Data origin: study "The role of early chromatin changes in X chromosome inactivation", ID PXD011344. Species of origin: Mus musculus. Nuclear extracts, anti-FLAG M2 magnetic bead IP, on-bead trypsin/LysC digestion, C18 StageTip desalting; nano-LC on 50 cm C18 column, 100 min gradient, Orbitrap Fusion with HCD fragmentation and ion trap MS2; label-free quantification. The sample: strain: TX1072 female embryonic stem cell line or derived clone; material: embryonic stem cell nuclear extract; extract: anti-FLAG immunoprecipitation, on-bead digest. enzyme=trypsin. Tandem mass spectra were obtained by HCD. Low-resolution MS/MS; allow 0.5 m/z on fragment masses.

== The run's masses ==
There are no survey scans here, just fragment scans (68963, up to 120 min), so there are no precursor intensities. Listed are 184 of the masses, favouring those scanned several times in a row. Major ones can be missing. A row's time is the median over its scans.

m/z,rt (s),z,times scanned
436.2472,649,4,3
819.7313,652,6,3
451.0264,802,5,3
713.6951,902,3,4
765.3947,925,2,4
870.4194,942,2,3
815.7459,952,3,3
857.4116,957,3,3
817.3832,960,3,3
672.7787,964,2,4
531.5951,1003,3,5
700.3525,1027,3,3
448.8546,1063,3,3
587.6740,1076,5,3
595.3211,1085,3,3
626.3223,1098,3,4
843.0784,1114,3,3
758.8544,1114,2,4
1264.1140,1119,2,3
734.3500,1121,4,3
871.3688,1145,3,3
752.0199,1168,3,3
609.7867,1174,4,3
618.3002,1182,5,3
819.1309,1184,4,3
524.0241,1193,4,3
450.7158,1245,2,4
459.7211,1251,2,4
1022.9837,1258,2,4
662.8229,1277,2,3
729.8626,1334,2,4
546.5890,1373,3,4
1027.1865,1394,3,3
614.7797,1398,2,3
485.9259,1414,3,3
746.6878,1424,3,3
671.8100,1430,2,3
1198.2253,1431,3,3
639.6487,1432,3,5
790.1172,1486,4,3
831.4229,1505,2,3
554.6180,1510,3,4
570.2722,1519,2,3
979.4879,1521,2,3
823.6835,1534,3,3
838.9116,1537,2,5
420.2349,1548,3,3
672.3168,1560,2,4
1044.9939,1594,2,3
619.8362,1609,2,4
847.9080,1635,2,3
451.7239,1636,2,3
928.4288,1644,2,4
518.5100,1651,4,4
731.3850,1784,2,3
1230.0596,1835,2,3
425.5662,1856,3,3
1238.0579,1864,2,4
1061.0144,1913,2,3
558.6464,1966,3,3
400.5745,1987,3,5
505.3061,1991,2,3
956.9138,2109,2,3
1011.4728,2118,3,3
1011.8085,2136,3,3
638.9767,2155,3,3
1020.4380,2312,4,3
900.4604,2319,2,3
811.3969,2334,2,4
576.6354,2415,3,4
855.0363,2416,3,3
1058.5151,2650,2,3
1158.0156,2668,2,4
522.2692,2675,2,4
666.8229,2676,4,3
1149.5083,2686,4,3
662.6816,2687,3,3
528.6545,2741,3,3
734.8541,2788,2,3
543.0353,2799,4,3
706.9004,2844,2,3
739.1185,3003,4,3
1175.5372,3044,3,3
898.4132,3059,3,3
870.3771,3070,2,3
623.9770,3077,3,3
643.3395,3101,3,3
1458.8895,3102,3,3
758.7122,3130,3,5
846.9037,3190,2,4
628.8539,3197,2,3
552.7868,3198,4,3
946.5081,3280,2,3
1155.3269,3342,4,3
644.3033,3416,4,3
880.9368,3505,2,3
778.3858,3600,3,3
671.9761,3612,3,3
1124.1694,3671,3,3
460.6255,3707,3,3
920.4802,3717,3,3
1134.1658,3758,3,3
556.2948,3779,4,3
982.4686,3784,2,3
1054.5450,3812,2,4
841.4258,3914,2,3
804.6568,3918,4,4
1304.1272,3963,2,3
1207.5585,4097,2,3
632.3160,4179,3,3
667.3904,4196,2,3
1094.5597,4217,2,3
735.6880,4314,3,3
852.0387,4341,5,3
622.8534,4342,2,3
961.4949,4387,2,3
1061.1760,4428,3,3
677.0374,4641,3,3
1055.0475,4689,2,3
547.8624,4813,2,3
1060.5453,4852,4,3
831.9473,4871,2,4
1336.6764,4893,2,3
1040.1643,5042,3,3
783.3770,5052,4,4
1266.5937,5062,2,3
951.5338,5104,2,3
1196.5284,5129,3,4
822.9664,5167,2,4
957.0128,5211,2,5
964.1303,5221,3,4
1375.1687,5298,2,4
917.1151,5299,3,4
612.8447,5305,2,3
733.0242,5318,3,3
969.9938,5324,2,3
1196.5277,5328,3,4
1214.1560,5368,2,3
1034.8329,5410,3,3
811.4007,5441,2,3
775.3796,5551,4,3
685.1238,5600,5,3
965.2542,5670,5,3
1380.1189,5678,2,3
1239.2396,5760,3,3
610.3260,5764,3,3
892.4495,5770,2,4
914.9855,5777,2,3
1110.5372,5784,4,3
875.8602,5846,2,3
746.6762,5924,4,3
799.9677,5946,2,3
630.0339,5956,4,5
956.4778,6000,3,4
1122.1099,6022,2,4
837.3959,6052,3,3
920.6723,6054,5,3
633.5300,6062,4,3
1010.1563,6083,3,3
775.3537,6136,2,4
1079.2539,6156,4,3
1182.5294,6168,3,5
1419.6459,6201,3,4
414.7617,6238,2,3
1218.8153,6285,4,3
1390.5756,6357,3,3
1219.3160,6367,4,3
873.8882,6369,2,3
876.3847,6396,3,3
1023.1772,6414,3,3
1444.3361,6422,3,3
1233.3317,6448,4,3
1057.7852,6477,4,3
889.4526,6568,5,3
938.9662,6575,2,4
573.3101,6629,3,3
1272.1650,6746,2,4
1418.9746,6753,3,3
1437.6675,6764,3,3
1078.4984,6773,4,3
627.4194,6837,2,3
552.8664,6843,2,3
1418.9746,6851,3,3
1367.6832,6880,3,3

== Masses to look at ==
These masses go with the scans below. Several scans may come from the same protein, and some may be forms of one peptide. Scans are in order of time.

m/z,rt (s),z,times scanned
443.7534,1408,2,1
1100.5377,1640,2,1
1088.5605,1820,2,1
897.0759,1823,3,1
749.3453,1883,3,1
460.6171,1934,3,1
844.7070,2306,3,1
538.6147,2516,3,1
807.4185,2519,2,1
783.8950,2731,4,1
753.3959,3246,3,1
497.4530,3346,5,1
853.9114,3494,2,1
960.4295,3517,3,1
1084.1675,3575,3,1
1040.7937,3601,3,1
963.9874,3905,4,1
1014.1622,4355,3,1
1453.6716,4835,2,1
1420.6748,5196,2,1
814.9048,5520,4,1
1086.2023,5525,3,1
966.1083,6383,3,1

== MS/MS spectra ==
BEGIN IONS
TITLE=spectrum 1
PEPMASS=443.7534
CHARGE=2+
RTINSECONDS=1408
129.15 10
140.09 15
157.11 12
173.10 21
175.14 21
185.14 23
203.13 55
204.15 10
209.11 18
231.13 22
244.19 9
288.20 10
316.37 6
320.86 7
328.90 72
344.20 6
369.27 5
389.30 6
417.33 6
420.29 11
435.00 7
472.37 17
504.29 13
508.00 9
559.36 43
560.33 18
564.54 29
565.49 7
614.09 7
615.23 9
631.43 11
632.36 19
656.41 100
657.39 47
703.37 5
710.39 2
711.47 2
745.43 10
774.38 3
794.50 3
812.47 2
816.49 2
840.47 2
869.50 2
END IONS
Candidate peptides:
1. TEPSALLR, confident
Peaks accounted for:
| m/z | ion |
|---|---|
| 157.11 | y1-H2O |
| 175.14 | y1 |
| 203.13 | a2 |
| 231.13 | b2 |
| 288.20 | y2 |
| 328.90 | y6²⁺ |
| 435.00 | parent-H2O²⁺ |
| 472.37 | y4 |
| 559.36 | y5 |
| 560.33 | y5 isotope |
| 656.41 | y6 |
| 657.39 | y6 isotope |

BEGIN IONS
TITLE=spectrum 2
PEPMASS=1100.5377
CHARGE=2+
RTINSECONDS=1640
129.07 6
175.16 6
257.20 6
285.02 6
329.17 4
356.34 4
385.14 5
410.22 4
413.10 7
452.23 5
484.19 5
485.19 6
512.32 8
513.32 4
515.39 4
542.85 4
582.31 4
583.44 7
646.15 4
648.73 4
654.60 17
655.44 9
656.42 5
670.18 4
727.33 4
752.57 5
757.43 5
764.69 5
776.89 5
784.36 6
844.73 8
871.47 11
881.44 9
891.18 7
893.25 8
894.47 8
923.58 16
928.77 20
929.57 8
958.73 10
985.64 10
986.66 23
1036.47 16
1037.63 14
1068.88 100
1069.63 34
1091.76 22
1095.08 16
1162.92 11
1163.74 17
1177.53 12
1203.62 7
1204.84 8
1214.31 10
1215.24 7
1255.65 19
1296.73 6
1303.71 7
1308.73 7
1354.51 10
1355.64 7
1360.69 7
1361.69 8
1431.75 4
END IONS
Candidate peptides:
1. AGGVAGVAGEAGPPLDREGSASM(+15.99)K, confident
Peaks accounted for:
| m/z | ion |
|---|---|
| 257.20 | a4 |
| 285.02 | b4 |
| 356.34 | b5 |
| 385.14 | a6 |
| 413.10 | b6 |
| 452.23 | y4 |
| 484.19 | a7 |
| 512.32 | b7 |
| 583.44 | b8 |
| 881.44 | y8 |
| 894.47 | y18²⁺ |
| 958.73 | y20²⁺ |
| 1036.47 | y22²⁺ |
| 1204.84 | b15 |
| 1303.71 | y12 |
| 1360.69 | y13 |
| 1431.75 | y14 |

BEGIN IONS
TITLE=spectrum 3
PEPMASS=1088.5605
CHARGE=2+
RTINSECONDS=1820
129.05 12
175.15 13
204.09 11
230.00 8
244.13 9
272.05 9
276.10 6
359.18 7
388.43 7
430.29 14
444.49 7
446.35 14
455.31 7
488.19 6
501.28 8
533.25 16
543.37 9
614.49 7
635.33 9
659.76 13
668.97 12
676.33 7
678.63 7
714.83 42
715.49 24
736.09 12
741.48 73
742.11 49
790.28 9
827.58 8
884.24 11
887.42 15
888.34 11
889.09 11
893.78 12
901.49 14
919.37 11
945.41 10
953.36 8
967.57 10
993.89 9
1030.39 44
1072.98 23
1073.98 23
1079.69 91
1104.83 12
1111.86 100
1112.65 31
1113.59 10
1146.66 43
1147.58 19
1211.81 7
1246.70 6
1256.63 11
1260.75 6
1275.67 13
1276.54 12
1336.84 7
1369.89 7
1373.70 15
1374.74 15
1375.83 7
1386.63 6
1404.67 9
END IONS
Candidate peptides:
1. KTGTLGTLEEPTGTASVSPSSR, confident
Peaks accounted for:
| m/z | ion |
|---|---|
| 175.15 | y1 |
| 230.00 | b2 |
| 244.13 | y2-H2O |
| 388.43 | b4 |
| 446.35 | y4 |
| 501.28 | b5 |
| 533.25 | y5 |
| 614.49 | y6-H2O |
| 790.28 | y8 |
| 901.49 | b9 |
| 1030.39 | b10 |
| 1079.69 | parent-H2O²⁺ |
| 1146.66 | y12 |
| 1147.58 | y12 isotope |
| 1211.81 | b12-NH3 |
| 1275.67 | y13 |
| 1276.54 | y13 isotope |
| 1369.89 | b14-NH3 |
| 1404.67 | y14 |

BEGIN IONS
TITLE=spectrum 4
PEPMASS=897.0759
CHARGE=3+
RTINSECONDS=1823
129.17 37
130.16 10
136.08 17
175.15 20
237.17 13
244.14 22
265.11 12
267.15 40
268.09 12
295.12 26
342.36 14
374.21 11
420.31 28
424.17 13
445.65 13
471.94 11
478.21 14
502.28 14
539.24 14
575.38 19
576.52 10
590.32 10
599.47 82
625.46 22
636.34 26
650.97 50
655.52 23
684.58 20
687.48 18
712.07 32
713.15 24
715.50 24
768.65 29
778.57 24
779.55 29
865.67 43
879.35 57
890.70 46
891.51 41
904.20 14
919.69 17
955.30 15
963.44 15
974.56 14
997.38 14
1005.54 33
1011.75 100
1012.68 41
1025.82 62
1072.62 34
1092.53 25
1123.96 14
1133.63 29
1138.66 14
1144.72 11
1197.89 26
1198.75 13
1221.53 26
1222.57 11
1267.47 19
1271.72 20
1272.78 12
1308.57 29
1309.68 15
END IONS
Candidate peptides:
1. MYEDKPLSSESLSESDCGEVQAKR isolated at M+1, confident
Peaks accounted for:
| m/z | ion |
|---|---|
| 136.08 | Y immonium |
| 175.15 | y1 |
| 267.15 | a2 |
| 295.12 | b2 |
| 374.21 | y3 |
| 424.17 | b3 |
| 502.28 | y4 |
| 539.24 | b4 |
| 963.44 | y18²⁺ |
| 1005.54 | y9 |
| 1011.75 | y19²⁺ |
| 1092.53 | y10 |
| 1197.89 | y22²⁺ |
| 1221.53 | y11 |
| 1222.57 | y11 isotope |
| 1267.47 | b11 |
| 1308.57 | y12 |
| 1309.68 | y12 isotope |

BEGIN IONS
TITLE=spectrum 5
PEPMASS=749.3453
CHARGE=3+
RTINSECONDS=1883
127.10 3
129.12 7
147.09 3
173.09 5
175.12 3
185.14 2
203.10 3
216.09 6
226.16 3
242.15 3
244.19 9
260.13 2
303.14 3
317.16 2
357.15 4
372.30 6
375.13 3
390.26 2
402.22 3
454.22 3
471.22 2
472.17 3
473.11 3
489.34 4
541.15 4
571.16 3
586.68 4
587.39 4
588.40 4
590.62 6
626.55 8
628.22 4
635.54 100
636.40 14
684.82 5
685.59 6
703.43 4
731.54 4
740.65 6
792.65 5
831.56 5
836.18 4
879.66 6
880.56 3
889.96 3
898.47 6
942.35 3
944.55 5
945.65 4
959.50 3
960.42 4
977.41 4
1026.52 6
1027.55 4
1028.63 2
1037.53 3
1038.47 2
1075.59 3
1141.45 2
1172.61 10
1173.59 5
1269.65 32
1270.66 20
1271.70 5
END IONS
Candidate peptides:
1. GDSDNSSSQVPPMLQDTDKPK, confident
Peaks accounted for:
| m/z | ion |
|---|---|
| 129.12 | y1-H2O |
| 147.09 | y1 |
| 173.09 | b2 |
| 226.16 | y2-H2O |
| 242.15 | b3-H2O |
| 244.19 | y2 |
| 260.13 | b3 |
| 357.15 | b4-H2O |
| 372.30 | y3 |
| 375.13 | b4 |
| 471.22 | b5-H2O |
| 472.17 | b5-NH3 |
| 635.54 | y11²⁺ |
| 684.82 | y12²⁺ |
| 703.43 | y6 |
| 792.65 | y14²⁺ |
| 831.56 | y7 |
| 836.18 | y15²⁺ |
| 879.66 | y16²⁺ |
| 944.55 | y8 |
| 960.42 | b10-NH3 |
| 977.41 | b10 |
| 1037.53 | y19²⁺ |
| 1075.59 | y9 |
| 1172.61 | y10 |
| 1173.59 | y10 isotope |
| 1269.65 | y11 |
| 1270.66 | y11 isotope |

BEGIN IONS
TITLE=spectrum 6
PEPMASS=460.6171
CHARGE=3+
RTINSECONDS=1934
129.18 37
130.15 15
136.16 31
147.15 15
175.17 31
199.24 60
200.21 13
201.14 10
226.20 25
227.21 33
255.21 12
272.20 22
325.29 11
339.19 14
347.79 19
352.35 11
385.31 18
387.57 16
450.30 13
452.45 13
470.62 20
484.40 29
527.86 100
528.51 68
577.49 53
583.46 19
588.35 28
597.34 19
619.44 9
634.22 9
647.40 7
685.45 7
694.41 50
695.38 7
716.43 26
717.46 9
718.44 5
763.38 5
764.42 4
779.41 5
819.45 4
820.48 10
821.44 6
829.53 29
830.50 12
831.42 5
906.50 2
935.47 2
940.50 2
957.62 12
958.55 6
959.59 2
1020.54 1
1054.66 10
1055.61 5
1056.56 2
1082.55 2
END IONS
Candidate peptides:
1. IIVPQLKGEVQR, confident
Peaks accounted for:
| m/z | ion |
|---|---|
| 175.17 | y1 |
| 199.24 | a2 |
| 227.21 | b2 |
| 352.35 | y9³⁺ |
| 385.31 | y10³⁺ or y3-NH3 |
| 527.86 | y9²⁺ |
| 577.49 | y10²⁺ |
| 588.35 | y5 |
| 634.22 | y11²⁺ |
| 647.40 | b6-NH3 |
| 716.43 | y6 |
| 717.46 | y6 isotope |
| 829.53 | y7 |
| 830.50 | y7 isotope |
| 940.50 | y8-NH3 |
| 957.62 | y8 |
| 958.55 | y8 isotope |
| 1054.66 | y9 |
| 1055.61 | y9 isotope |

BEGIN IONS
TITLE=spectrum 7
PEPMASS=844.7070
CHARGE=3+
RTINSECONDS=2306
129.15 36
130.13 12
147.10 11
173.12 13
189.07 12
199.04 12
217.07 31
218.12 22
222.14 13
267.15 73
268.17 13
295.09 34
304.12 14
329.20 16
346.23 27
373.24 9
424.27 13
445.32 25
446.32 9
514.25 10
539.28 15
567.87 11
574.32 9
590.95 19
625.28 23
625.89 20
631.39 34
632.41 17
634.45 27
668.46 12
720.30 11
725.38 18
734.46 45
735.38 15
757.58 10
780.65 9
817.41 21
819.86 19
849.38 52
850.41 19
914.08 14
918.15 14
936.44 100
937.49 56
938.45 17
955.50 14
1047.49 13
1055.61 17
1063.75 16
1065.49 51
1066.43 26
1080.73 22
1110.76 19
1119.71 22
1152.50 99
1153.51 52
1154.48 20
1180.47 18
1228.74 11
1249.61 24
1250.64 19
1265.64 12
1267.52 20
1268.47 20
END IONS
Candidate peptides:
1. MYEDKPLSSESLSESDCGEVQAK, confident
Peaks accounted for:
| m/z | ion |
|---|---|
| 129.15 | y1-H2O |
| 147.10 | y1 |
| 267.15 | a2 |
| 295.09 | b2 |
| 329.20 | y3-NH3 |
| 346.23 | y3 |
| 424.27 | b3 |
| 445.32 | y4 |
| 446.32 | y4 isotope |
| 539.28 | b4 |
| 567.87 | y11-H2O²⁺ |
| 574.32 | y5 |
| 590.95 | b10²⁺ |
| 631.39 | y6 |
| 632.41 | y6 isotope |
| 634.45 | b11²⁺ |
| 725.38 | b13-H2O²⁺ |
| 734.46 | y7 or b13²⁺ |
| 849.38 | y8 |
| 850.41 | y8 isotope |
| 936.44 | y9 |
| 937.49 | y9 isotope |
| 1047.49 | y10-H2O |
| 1065.49 | y10 |
| 1066.43 | y10 isotope |
| 1119.71 | y21²⁺ |
| 1152.50 | y11 |
| 1153.51 | y11 isotope |
| 1180.47 | b10 |
| 1249.61 | b11-H2O |
| 1250.64 | b11-H2O isotope |
| 1265.64 | y12 |
| 1267.52 | b11 |

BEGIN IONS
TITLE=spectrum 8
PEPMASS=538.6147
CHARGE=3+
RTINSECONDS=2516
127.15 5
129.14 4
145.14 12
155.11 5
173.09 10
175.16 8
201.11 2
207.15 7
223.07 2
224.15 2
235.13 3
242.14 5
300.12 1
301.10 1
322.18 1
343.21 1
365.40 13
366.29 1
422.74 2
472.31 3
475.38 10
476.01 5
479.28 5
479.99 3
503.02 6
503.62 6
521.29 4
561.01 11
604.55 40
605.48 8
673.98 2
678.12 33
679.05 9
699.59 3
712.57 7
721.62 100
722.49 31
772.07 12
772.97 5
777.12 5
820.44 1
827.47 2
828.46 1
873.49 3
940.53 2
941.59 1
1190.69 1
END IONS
Candidate peptides:
1. ATSFSYLDRTPSLR, confident
Peaks accounted for:
| m/z | ion |
|---|---|
| 145.14 | a2 |
| 155.11 | b2-H2O |
| 173.09 | b2 |
| 175.16 | y1 |
| 242.14 | b3-H2O |
| 365.40 | y6²⁺ |
| 422.74 | y7²⁺ |
| 472.31 | y4 |
| 475.38 | y12-H2O³⁺ |
| 479.28 | y8²⁺ |
| 521.29 | b9²⁺ |
| 561.01 | y9²⁺ |
| 604.55 | y10²⁺ |
| 678.12 | y11²⁺ |
| 721.62 | y12²⁺ |
| 772.07 | y13²⁺ |
| 827.47 | y7-NH3 |
| 828.46 | y7-NH3 isotope |

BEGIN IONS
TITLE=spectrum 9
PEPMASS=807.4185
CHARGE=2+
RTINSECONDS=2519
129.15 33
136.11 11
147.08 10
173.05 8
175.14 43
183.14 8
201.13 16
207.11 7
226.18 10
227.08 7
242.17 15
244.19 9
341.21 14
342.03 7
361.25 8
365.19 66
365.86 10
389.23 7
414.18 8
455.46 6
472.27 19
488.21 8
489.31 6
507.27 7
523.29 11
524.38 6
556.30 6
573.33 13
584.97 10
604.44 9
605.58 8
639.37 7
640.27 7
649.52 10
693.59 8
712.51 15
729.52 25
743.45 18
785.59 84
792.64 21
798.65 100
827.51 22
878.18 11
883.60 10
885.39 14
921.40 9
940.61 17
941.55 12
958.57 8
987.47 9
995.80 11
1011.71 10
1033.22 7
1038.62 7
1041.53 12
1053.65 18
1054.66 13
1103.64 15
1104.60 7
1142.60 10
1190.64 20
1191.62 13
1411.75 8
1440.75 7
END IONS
Same neutral mass as scan 8, at another charge and at about the same time. The peaks in common include that scan's b2, y1, y4 and y10²⁺.
Candidate peptides:
1. ATSFSYLDRTPSLR, fairly confident
Peaks accounted for:
| m/z | ion |
|---|---|
| 136.11 | Y immonium |
| 173.05 | b2 |
| 175.14 | y1 |
| 242.17 | b3-H2O |
| 389.23 | b4-H2O |
| 472.27 | y4 |
| 556.30 | y5-NH3 |
| 573.33 | y5 |
| 604.44 | y10²⁺ |
| 639.37 | b6-H2O |
| 712.51 | y6-NH3 or y12-H2O²⁺ |
| 729.52 | y6 |
| 798.65 | parent-H2O²⁺ |
| 827.51 | y7-NH3 |
| 885.39 | b8 |
| 940.61 | y8-NH3 |
| 941.55 | y8-NH3 isotope |
| 1041.53 | b9 |
| 1103.64 | y9-NH3 |
| 1104.60 | y9-NH3 isotope |
| 1142.60 | b10 |
| 1190.64 | y10-NH3 |
| 1191.62 | y10-NH3 isotope |
| 1411.75 | a13 |

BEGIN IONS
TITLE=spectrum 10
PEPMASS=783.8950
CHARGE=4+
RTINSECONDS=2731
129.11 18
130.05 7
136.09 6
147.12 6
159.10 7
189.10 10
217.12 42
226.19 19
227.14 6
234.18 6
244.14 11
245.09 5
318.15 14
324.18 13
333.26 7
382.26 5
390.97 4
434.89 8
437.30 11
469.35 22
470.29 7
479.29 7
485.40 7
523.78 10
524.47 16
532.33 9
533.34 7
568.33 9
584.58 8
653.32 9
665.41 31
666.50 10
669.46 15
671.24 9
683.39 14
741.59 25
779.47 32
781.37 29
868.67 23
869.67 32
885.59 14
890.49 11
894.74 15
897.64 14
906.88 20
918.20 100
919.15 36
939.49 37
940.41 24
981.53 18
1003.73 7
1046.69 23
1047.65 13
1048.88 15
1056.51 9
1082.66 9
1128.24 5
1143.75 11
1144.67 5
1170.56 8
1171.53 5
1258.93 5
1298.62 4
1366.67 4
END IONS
Candidate peptides:
1. SETPGNSSSPQLLPPKSS(+79.97)PDPAVNPVPKPK, leaning
2. SETPGNSSSPQLLPPKS(+79.97)SPDPAVNPVPKPK, doubtful
The fragments leave the site open.
Peaks accounted for under the best match:
| m/z | ion |
|---|---|
| 129.11 | y1-H2O |
| 147.12 | y1 |
| 189.10 | a2 |
| 217.12 | b2 |
| 226.19 | y2-H2O |
| 244.14 | y2 |
| 318.15 | b3 |
| 333.26 | y6²⁺ |
| 469.35 | y4 |
| 470.29 | y4 isotope |
| 523.78 | y10²⁺ |
| 568.33 | y5 |
| 665.41 | y6 |
| 666.50 | y6 isotope |
| 779.47 | y7 |
| 869.67 | y16²⁺ |
| 906.88 | y26³⁺ or y27-H3PO4³⁺ |
| 918.20 | y17²⁺ |
| 939.49 | y27³⁺ |
| 1046.69 | y10 |
| 1047.65 | y10 isotope |
| 1128.24 | b22²⁺ |
| 1143.75 | y21²⁺ |
| 1258.93 | y12 |
| 1298.62 | b13 |

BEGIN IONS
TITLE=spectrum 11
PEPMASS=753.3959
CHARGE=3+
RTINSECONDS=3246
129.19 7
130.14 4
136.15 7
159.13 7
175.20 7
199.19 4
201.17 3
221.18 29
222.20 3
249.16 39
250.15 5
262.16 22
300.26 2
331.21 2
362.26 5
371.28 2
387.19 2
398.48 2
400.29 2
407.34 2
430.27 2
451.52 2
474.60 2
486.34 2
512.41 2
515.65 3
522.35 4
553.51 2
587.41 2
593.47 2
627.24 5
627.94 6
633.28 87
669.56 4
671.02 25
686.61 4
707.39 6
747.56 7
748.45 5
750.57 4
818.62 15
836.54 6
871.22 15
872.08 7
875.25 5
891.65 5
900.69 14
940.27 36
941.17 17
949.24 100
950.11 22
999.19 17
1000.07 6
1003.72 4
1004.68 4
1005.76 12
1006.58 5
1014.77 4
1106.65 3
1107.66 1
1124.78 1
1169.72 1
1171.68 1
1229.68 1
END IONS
Candidate peptides:
1. TFLPGAGNEVLELRRPMDSR, confident
Peaks accounted for:
| m/z | ion |
|---|---|
| 175.20 | y1 |
| 221.18 | a2 |
| 249.16 | b2 |
| 262.16 | y2 |
| 362.26 | b3 |
| 587.41 | b6 |
| 633.28 | y17³⁺ |
| 671.02 | y18³⁺ |
| 686.61 | y11²⁺ |
| 747.56 | parent-H2O³⁺ |
| 818.62 | b15-H2O²⁺ |
| 836.54 | y14²⁺ |
| 891.65 | y16-H2O²⁺ |
| 900.69 | y16²⁺ |
| 940.27 | y17-H2O²⁺ |
| 949.24 | y17²⁺ |
| 999.19 | b18²⁺ |
| 1005.76 | y18²⁺ |

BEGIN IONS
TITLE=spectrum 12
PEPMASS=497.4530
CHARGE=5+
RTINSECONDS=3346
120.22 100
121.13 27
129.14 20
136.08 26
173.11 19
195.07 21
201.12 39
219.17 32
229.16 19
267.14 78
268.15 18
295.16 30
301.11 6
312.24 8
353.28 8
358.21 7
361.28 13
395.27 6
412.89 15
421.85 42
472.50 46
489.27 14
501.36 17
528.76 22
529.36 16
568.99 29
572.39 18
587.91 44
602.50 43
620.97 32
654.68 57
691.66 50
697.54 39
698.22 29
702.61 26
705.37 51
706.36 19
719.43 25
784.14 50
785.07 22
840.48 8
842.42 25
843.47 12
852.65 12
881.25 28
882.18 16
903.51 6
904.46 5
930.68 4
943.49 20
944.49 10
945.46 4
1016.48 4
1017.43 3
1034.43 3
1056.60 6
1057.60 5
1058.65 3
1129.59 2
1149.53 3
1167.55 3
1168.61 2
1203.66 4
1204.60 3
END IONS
Candidate peptides:
1. FFVETVGHYSLFLTHSEKGER, confident
Peaks accounted for:
| m/z | ion |
|---|---|
| 120.22 | F immonium |
| 136.08 | Y immonium |
| 267.14 | a2 |
| 295.16 | b2 |
| 353.28 | y6²⁺ |
| 361.28 | y3 |
| 421.85 | y7²⁺ |
| 472.50 | y8²⁺ |
| 489.27 | y4 |
| 528.76 | y9²⁺ |
| 568.99 | y14³⁺ |
| 587.91 | y15³⁺ |
| 602.50 | y10²⁺ |
| 620.97 | y16³⁺ |
| 654.68 | y17³⁺ |
| 697.54 | y18³⁺ |
| 702.61 | y12²⁺ |
| 705.37 | y6 |
| 706.36 | y6 isotope |
| 784.14 | y13²⁺ |
| 842.42 | y7 |
| 843.47 | y7 isotope |
| 852.65 | y14²⁺ |
| 881.25 | y15²⁺ or b15-H2O²⁺ |
| 930.68 | y16²⁺ |
| 943.49 | y8 |
| 944.49 | y8 isotope |
| 1056.60 | y9 |
| 1057.60 | y9 isotope |
| 1149.53 | b10-H2O |
| 1167.55 | b10 |
| 1203.66 | y10 |
| 1204.60 | y10 isotope |

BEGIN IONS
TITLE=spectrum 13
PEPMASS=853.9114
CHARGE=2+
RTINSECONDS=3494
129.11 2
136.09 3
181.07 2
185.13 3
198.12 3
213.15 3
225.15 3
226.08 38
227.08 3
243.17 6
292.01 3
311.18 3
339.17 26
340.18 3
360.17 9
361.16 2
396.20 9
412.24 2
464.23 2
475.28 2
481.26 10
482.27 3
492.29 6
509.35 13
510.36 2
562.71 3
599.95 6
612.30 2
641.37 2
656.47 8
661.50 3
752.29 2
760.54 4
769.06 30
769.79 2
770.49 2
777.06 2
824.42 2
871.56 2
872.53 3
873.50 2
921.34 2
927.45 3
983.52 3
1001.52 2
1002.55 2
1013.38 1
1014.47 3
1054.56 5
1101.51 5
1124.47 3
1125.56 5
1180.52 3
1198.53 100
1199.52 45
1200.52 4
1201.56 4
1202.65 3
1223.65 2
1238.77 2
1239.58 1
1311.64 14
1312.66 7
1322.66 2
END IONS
Candidate peptides:
1. GLPQLPSSCYSVDQGR, confident
Peaks accounted for:
| m/z | ion |
|---|---|
| 136.09 | Y immonium |
| 360.17 | y3 |
| 361.16 | y3 isotope |
| 396.20 | b4 |
| 464.23 | y8²⁺ |
| 475.28 | y4 |
| 481.26 | a5 |
| 492.29 | b5-NH3 |
| 509.35 | b5 |
| 510.36 | b5 isotope |
| 599.95 | y11²⁺ |
| 656.47 | y12²⁺ |
| 661.50 | y6 |
| 769.06 | y14²⁺ |
| 824.42 | y7 |
| 927.45 | y8 |
| 1014.47 | y9 |
| 1101.51 | y10 |
| 1180.52 | y11-H2O |
| 1198.53 | y11 |
| 1199.52 | y11 isotope |
| 1311.64 | y12 |
| 1312.66 | y12 isotope |

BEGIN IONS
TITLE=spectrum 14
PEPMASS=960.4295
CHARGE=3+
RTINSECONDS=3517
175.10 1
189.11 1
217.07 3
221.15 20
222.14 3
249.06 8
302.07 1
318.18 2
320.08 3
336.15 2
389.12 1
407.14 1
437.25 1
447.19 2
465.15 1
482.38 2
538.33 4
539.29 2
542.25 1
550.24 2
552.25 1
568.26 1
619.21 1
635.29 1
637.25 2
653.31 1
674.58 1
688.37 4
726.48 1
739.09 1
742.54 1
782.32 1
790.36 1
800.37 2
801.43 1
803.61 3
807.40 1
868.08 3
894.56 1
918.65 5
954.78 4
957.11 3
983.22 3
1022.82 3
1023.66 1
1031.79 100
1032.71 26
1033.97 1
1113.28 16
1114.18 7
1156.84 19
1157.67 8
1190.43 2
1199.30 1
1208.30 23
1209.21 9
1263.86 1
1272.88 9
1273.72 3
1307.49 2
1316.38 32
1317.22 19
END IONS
Candidate peptides:
1. TFSECSYPETEEEAEALPGRDSLYR, confident
Peaks accounted for:
| m/z | ion |
|---|---|
| 221.15 | a2 |
| 249.06 | b2 |
| 320.08 | y2-H2O |
| 336.15 | b3 |
| 447.19 | b4-H2O |
| 538.33 | y4 |
| 688.37 | y18³⁺ |
| 803.61 | y14²⁺ |
| 868.08 | y15²⁺ |
| 918.65 | y16²⁺ |
| 954.78 | parent-H2O³⁺ |
| 983.22 | y17²⁺ |
| 1031.79 | y18²⁺ |
| 1113.28 | y19²⁺ |
| 1156.84 | y20²⁺ |
| 1208.30 | y21²⁺ |
| 1272.88 | y22²⁺ |
| 1316.38 | y23²⁺ |

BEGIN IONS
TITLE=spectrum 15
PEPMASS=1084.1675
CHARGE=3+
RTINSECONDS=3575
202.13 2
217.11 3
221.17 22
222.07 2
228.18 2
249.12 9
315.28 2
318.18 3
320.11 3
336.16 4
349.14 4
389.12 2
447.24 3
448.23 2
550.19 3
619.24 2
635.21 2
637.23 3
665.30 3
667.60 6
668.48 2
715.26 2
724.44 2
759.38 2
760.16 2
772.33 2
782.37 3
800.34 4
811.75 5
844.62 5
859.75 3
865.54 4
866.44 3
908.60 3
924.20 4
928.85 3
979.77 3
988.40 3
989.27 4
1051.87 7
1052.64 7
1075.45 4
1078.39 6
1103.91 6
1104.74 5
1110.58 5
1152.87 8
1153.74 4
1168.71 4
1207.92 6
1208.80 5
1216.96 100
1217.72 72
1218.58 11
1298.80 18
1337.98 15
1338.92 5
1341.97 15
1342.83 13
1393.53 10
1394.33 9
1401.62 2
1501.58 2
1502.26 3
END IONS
Candidate peptides:
1. TFSECSYPETEEEAEALPGR(+0.98)DSLYRLEK, doubtful
2. TFSECSYPETEEEAEALPGRDSLYRLEK isolated at M+1, doubtful
The 1 Da shift has two readings: isotope or deamidation.
Peaks accounted for under the best match:
| m/z | ion |
|---|---|
| 221.17 | a2 |
| 249.12 | b2 |
| 318.18 | b3-H2O |
| 336.16 | b3 |
| 447.24 | b4-H2O |
| 637.23 | b6-H2O |
| 760.16 | y13²⁺ |
| 800.34 | b7-H2O |
| 908.60 | y7 |
| 989.27 | y17²⁺ |
| 1078.39 | parent-H2O³⁺ |
| 1168.71 | y20²⁺ |
| 1216.96 | y21²⁺ |
| 1298.80 | y22²⁺ |
| 1341.97 | y23²⁺ |
| 1393.53 | y24²⁺ |

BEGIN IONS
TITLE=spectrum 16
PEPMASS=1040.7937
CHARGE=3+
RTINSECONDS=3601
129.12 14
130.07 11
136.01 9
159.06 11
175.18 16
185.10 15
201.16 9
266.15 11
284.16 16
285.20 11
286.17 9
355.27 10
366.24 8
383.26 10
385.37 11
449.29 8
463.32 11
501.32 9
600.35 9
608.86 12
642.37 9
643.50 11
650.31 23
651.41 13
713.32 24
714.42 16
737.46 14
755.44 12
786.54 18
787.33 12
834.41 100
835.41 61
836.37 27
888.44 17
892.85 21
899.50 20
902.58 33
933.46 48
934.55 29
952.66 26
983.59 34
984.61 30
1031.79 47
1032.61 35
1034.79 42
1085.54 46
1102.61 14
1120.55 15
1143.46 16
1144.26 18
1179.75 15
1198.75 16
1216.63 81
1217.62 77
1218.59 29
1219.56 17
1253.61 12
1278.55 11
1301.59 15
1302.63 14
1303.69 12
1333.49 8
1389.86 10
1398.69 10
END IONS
Candidate peptides:
1. REGPGSEWSVSEGCPSVGCPSVVPSPCSSEK, fairly confident
Peaks accounted for:
| m/z | ion |
|---|---|
| 129.12 | a1 or y1-H2O |
| 159.06 | W immonium |
| 608.86 | y12²⁺ |
| 650.31 | y6 |
| 713.32 | b7 |
| 737.46 | y7 |
| 834.41 | y8 |
| 835.41 | y8 isotope |
| 899.50 | b8 |
| 933.46 | y9 |
| 934.55 | y9 isotope |
| 1034.79 | parent-H2O³⁺ |
| 1085.54 | b10 |
| 1102.61 | y23-H2O²⁺ or y11-NH3 |
| 1144.26 | b23²⁺ |
| 1216.63 | y12 |
| 1217.62 | y12 isotope |
| 1301.59 | b12 |
| 1389.86 | y28²⁺ |

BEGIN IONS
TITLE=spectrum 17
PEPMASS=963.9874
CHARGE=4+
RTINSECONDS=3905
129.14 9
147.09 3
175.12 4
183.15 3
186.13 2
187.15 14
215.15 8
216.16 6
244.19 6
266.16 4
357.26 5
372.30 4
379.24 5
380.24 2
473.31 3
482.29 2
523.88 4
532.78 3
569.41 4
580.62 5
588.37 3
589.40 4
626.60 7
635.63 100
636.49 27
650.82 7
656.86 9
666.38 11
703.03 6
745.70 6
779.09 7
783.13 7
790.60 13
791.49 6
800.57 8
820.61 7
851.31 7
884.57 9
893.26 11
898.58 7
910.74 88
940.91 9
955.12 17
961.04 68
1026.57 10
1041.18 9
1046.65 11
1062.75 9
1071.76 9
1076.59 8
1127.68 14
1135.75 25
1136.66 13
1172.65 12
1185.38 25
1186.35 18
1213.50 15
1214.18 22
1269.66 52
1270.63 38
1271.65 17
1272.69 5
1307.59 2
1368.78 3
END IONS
Candidate peptides:
1. TLPPAISAEPSITLSKGDSDNSSSQVPPMLQDTDKPK isolated at M+1, fairly confident
Peaks accounted for:
| m/z | ion |
|---|---|
| 129.14 | y1-H2O |
| 147.09 | y1 |
| 187.15 | a2 |
| 215.15 | b2 |
| 244.19 | y2 |
| 372.30 | y3 |
| 588.37 | y5 |
| 635.63 | y11²⁺ |
| 1046.65 | b11-H2O |
| 1172.65 | y10 |
| 1213.50 | y35³⁺ |
| 1269.66 | y11 |
| 1270.63 | y11 isotope |
| 1368.78 | y12 |

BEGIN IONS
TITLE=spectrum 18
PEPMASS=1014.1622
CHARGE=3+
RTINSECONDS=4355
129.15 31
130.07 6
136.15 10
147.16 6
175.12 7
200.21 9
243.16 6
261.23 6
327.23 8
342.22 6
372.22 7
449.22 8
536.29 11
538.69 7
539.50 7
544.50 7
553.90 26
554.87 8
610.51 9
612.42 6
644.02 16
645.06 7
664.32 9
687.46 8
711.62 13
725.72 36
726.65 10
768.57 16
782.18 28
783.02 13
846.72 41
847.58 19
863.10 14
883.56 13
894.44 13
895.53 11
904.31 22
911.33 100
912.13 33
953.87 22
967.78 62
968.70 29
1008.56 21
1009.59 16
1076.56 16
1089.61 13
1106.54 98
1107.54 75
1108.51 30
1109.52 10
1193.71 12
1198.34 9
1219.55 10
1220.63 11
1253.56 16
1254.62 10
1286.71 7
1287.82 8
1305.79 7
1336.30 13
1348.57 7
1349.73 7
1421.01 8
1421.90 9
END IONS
Candidate peptides:
1. AKGLFEQRVEQYLEELPDTEQSGMNK isolated at M+1, tentative
2. AKGLFEQ(+0.98)RVEQYLEELPDTEQSGMNK, doubtful
3. AKGLFEQRVEQ(+0.98)YLEELPDTEQSGMNK, doubtful
Peaks accounted for under the best match:
| m/z | ion |
|---|---|
| 129.15 | y1-H2O or b3²⁺ |
| 136.15 | Y immonium |
| 147.16 | y1 |
| 200.21 | b2 |
| 243.16 | y2-H2O |
| 261.23 | y2 |
| 342.22 | a4 |
| 449.22 | y4 |
| 536.29 | y5 |
| 553.90 | y10²⁺ |
| 610.51 | y11²⁺ |
| 644.02 | b11²⁺ |
| 664.32 | y6 |
| 725.72 | b12²⁺ |
| 782.18 | b13²⁺ |
| 846.72 | b14²⁺ |
| 883.56 | b23³⁺ |
| 894.44 | y8 |
| 911.33 | b15²⁺ |
| 967.78 | b16²⁺ |
| 1106.54 | y10 |
| 1107.54 | y10 isotope |
| 1219.55 | y11 |
| 1286.71 | b11 |
| 1348.57 | y12 |
| 1349.73 | y12 isotope |
| 1421.01 | y24²⁺ |

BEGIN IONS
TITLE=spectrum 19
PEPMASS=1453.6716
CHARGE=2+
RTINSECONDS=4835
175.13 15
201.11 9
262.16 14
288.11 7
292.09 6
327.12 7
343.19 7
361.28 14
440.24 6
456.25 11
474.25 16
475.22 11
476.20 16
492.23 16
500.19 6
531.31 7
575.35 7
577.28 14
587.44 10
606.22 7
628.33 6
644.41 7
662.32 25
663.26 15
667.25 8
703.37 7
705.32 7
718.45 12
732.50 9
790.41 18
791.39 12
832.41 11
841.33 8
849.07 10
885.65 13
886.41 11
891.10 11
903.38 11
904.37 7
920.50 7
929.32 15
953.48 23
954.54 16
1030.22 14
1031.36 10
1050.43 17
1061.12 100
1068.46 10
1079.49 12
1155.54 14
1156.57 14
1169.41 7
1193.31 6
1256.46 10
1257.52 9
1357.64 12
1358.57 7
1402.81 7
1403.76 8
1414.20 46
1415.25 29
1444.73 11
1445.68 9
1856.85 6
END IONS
Candidate peptides:
1. SIFSGIGSTAEPVSQ(+0.98)STTSDYQWDVSR, doubtful
Peaks accounted for:
| m/z | ion |
|---|---|
| 175.13 | y1 |
| 201.11 | b2 |
| 262.16 | y2 |
| 343.19 | y3-H2O |
| 361.28 | y3 |
| 474.25 | b5-H2O |
| 476.20 | y4 |
| 492.23 | b5 |
| 577.28 | a6 |
| 587.44 | b6-H2O |
| 662.32 | y5 or b7 |
| 790.41 | y6 |
| 832.41 | b9-H2O |
| 903.38 | b10-H2O |
| 904.37 | b10-H2O isotope |
| 953.48 | y7 |
| 954.54 | y7 isotope |
| 1050.43 | b11 or y8-H2O |
| 1068.46 | y8 |
| 1079.49 | y19²⁺ |
| 1155.54 | y9 |
| 1256.46 | y10 |
| 1257.52 | y10 isotope |
| 1357.64 | y11 |
| 1358.57 | y11 isotope |
| 1856.85 | y16 |

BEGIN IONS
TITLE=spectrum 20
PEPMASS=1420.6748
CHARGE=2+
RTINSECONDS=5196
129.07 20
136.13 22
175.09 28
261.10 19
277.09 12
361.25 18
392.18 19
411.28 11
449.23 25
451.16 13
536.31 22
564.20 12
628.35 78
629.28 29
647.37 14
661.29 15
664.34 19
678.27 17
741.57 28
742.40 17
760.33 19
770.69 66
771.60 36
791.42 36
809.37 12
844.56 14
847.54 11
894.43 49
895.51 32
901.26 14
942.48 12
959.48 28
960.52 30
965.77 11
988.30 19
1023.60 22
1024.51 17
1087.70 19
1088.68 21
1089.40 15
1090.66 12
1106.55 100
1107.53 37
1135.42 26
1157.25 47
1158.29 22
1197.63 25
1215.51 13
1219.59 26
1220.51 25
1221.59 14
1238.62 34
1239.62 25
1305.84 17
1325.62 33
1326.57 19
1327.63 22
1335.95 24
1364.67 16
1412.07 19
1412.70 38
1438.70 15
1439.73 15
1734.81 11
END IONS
Candidate peptides:
1. GLFEQRVEQYLEELPDTEQSGMNK, confident
Peaks accounted for:
| m/z | ion |
|---|---|
| 129.07 | y1-H2O |
| 136.13 | Y immonium |
| 261.10 | y2 |
| 392.18 | y3 |
| 449.23 | y4 |
| 536.31 | y5 |
| 647.37 | y6-NH3 |
| 664.34 | y6 |
| 894.43 | y8 |
| 895.51 | y8 isotope |
| 942.48 | b8-NH3 |
| 959.48 | b8 |
| 1087.70 | b9 |
| 1089.40 | y10-NH3 or b18²⁺ |
| 1106.55 | y10 |
| 1107.53 | y10 isotope |
| 1197.63 | y20²⁺ |
| 1219.59 | y11 |
| 1220.51 | y11 isotope |
| 1734.81 | b14 |

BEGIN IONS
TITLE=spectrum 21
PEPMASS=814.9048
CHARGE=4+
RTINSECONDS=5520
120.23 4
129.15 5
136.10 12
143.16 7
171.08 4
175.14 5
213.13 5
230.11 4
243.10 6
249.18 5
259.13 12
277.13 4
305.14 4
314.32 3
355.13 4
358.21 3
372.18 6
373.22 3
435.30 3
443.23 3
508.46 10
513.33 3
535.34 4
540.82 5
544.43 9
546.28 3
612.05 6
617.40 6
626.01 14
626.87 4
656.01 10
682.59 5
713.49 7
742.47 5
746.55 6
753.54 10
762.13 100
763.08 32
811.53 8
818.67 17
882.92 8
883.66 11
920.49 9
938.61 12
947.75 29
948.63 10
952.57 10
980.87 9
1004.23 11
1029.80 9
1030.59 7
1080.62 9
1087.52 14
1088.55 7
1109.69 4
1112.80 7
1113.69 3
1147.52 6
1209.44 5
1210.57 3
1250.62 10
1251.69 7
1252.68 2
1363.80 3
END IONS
Relative to scan 20, this peptide measures about 416.26 Da heavier. Shared peaks include scan 20's b9. Shifted by that mass: that scan's y5 to 952.57 (y8 here), y6 to 1080.62 (y9 here).
Candidate peptides:
1. GLFEQRVEQYLEELPDTEQSGMNKFLR, confident
Peaks accounted for:
| m/z | ion |
|---|---|
| 120.23 | F immonium |
| 136.10 | Y immonium |
| 143.16 | a2 |
| 171.08 | b2 |
| 175.14 | y1 |
| 435.30 | y3 |
| 508.46 | y13³⁺ |
| 540.82 | y9²⁺ |
| 544.43 | b9²⁺ |
| 626.01 | b10²⁺ |
| 656.01 | y11²⁺ |
| 682.59 | b11²⁺ |
| 762.13 | y13²⁺ |
| 811.53 | b13²⁺ |
| 818.67 | y14²⁺ |
| 882.92 | y15²⁺ |
| 938.61 | y16-H2O²⁺ |
| 947.75 | y16²⁺ |
| 952.57 | y8 |
| 980.87 | y24³⁺ |
| 1004.23 | y17²⁺ |
| 1029.80 | y25³⁺ |
| 1080.62 | y9 |
| 1087.52 | b9 |
| 1088.55 | b9 isotope |
| 1209.44 | y10 |
| 1210.57 | y10 isotope |
| 1250.62 | b10 |
| 1251.69 | b10 isotope |
| 1363.80 | b11 |

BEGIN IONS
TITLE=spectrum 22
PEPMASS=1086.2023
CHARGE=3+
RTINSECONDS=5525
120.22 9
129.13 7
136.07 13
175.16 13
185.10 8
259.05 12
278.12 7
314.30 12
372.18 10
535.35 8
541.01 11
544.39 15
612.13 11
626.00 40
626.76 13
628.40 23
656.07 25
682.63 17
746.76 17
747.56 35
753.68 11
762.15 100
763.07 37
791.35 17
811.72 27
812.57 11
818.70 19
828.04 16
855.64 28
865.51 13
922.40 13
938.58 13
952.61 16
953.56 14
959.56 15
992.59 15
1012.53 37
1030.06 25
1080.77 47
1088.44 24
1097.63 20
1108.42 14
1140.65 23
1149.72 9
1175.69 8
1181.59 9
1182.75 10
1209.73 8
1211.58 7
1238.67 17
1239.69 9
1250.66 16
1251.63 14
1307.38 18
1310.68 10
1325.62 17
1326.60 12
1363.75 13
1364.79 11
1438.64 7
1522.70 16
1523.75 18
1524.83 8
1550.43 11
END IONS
Same neutral mass as scan 21, in a different charge state and at about the same time. Shared peaks include that scan's y1, y8, y9, y9²⁺, y10, y11²⁺, y13²⁺ and y14²⁺.
Candidate peptides:
1. GLFEQRVEQYLEELPDTEQSGMNKFLR, confident
Peaks accounted for:
| m/z | ion |
|---|---|
| 120.22 | F immonium |
| 136.07 | Y immonium |
| 175.16 | y1 |
| 541.01 | y9²⁺ |
| 544.39 | b9²⁺ |
| 626.00 | b10²⁺ |
| 656.07 | y11²⁺ |
| 682.63 | b11²⁺ |
| 762.15 | y13²⁺ |
| 811.72 | b13²⁺ |
| 818.70 | y14²⁺ |
| 865.51 | y7 |
| 938.58 | y16-H2O²⁺ |
| 952.61 | y8 |
| 959.56 | b8 |
| 1080.77 | y9 |
| 1140.65 | y19-H2O²⁺ |
| 1149.72 | y19²⁺ |
| 1209.73 | y10 |
| 1250.66 | b10 |
| 1251.63 | b10 isotope |
| 1310.68 | y11 |
| 1363.75 | b11 |
| 1364.79 | b11 isotope |
| 1522.70 | y13 |
| 1523.75 | y13 isotope |

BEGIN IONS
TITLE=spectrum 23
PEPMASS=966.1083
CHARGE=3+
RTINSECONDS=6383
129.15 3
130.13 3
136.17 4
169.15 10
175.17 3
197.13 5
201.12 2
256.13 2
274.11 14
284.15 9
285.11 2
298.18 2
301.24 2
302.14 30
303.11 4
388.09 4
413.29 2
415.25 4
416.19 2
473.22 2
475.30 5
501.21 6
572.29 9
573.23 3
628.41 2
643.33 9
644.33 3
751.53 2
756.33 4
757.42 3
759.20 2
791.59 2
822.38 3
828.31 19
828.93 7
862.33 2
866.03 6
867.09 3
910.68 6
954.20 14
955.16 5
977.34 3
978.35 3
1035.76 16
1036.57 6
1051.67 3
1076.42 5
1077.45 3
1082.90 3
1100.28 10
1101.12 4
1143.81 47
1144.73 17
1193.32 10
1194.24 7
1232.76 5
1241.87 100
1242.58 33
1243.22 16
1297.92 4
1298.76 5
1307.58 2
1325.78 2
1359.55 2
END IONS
Candidate peptides:
1. DWLPVSEYSSETFSFMLTGEDGSRR, confident
Peaks accounted for:
| m/z | ion |
|---|---|
| 136.17 | Y immonium |
| 175.17 | y1 |
| 274.11 | a2 |
| 284.15 | b2-H2O |
| 302.14 | b2 |
| 415.25 | b3 |
| 475.30 | y4 |
| 572.29 | y5-H2O |
| 828.31 | y22³⁺ |
| 910.68 | y16²⁺ |
| 954.20 | y17²⁺ or b16²⁺ |
| 1035.76 | y18²⁺ |
| 1100.28 | y19²⁺ |
| 1143.81 | y20²⁺ |
| 1193.32 | y21²⁺ |
| 1241.87 | y22²⁺ |

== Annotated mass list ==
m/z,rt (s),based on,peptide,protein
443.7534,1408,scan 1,TEPSALLR,Dennd2b
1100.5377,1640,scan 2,AGGVAGVAGEAGPPLDREGSASM(+15.99)K,Dennd2b
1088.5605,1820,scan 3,KTGTLGTLEEPTGTASVSPSSR,Dennd2b
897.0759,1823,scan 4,MYEDKPLSSESLSESDCGEVQAKR isolated at M+1,Fam133b
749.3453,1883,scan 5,GDSDNSSSQVPPMLQDTDKPK,Mtdh
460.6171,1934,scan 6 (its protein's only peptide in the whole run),IIVPQLKGEVQR,Amt (rests on one peptide)
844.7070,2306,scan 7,MYEDKPLSSESLSESDCGEVQAK,Fam133b
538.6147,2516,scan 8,ATSFSYLDRTPSLR,Dennd2b
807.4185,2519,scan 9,ATSFSYLDRTPSLR,Dennd2b
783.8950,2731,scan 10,SETPGNSSSPQLLPPKSS(+79.97)PDPAVNPVPKPK (site uncertain),Dennd2b
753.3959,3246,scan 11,TFLPGAGNEVLELRRPMDSR,Dennd2b
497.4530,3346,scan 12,FFVETVGHYSLFLTHSEKGER,Dennd2b
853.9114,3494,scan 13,GLPQLPSSCYSVDQGR,Dennd2b
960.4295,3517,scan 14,TFSECSYPETEEEAEALPGRDSLYR,Dennd2b
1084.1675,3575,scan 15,TFSECSYPETEEEAEALPGR(+0.98)DSLYRLEK (only a guess),"Dennd2b, if the peptide is right"
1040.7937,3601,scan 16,REGPGSEWSVSEGCPSVGCPSVVPSPCSSEK,Dennd2b
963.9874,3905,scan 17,TLPPAISAEPSITLSKGDSDNSSSQVPPMLQDTDKPK isolated at M+1,Mtdh
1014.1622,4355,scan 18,AKGLFEQRVEQYLEELPDTEQSGMNK isolated at M+1 (modification uncertain),Dennd2b
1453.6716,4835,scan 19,SIFSGIGSTAEPVSQ(+0.98)STTSDYQWDVSR (only a guess),"Mtdh, if the peptide is right"
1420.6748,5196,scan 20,GLFEQRVEQYLEELPDTEQSGMNK,Dennd2b
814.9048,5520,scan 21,GLFEQRVEQYLEELPDTEQSGMNKFLR,Dennd2b
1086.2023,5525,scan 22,GLFEQRVEQYLEELPDTEQSGMNKFLR,Dennd2b
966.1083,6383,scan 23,DWLPVSEYSSETFSFMLTGEDGSRR,Dennd2b

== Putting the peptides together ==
- Scans 1, 2, 3, 8, 9, 10, 11, 12, 13, 14, 16, 18, 20, 21, 22 and 23: 14 peptides of DENN domain-containing protein 2B (Dennd2b, Q924W7). These scans cover residues 95-108, 185-215, 228-252, 260-267, 296-311, 313-388, 749-773, 846-865, 1030-1050 and 1093-1121 of its 1134 residues. Scan 15 may belong here too.
- Scans 4 and 7: 2 peptides of Protein FAM133B (Fam133b, Q9CVI2). These scans cover residues 183-206 of its 245 residues.
- Scans 5 and 17: 2 peptides of Protein LYRIC (Mtdh, Q80WJ7). These scans cover residues 508-544 of its 579 residues. Scan 19 may belong here too.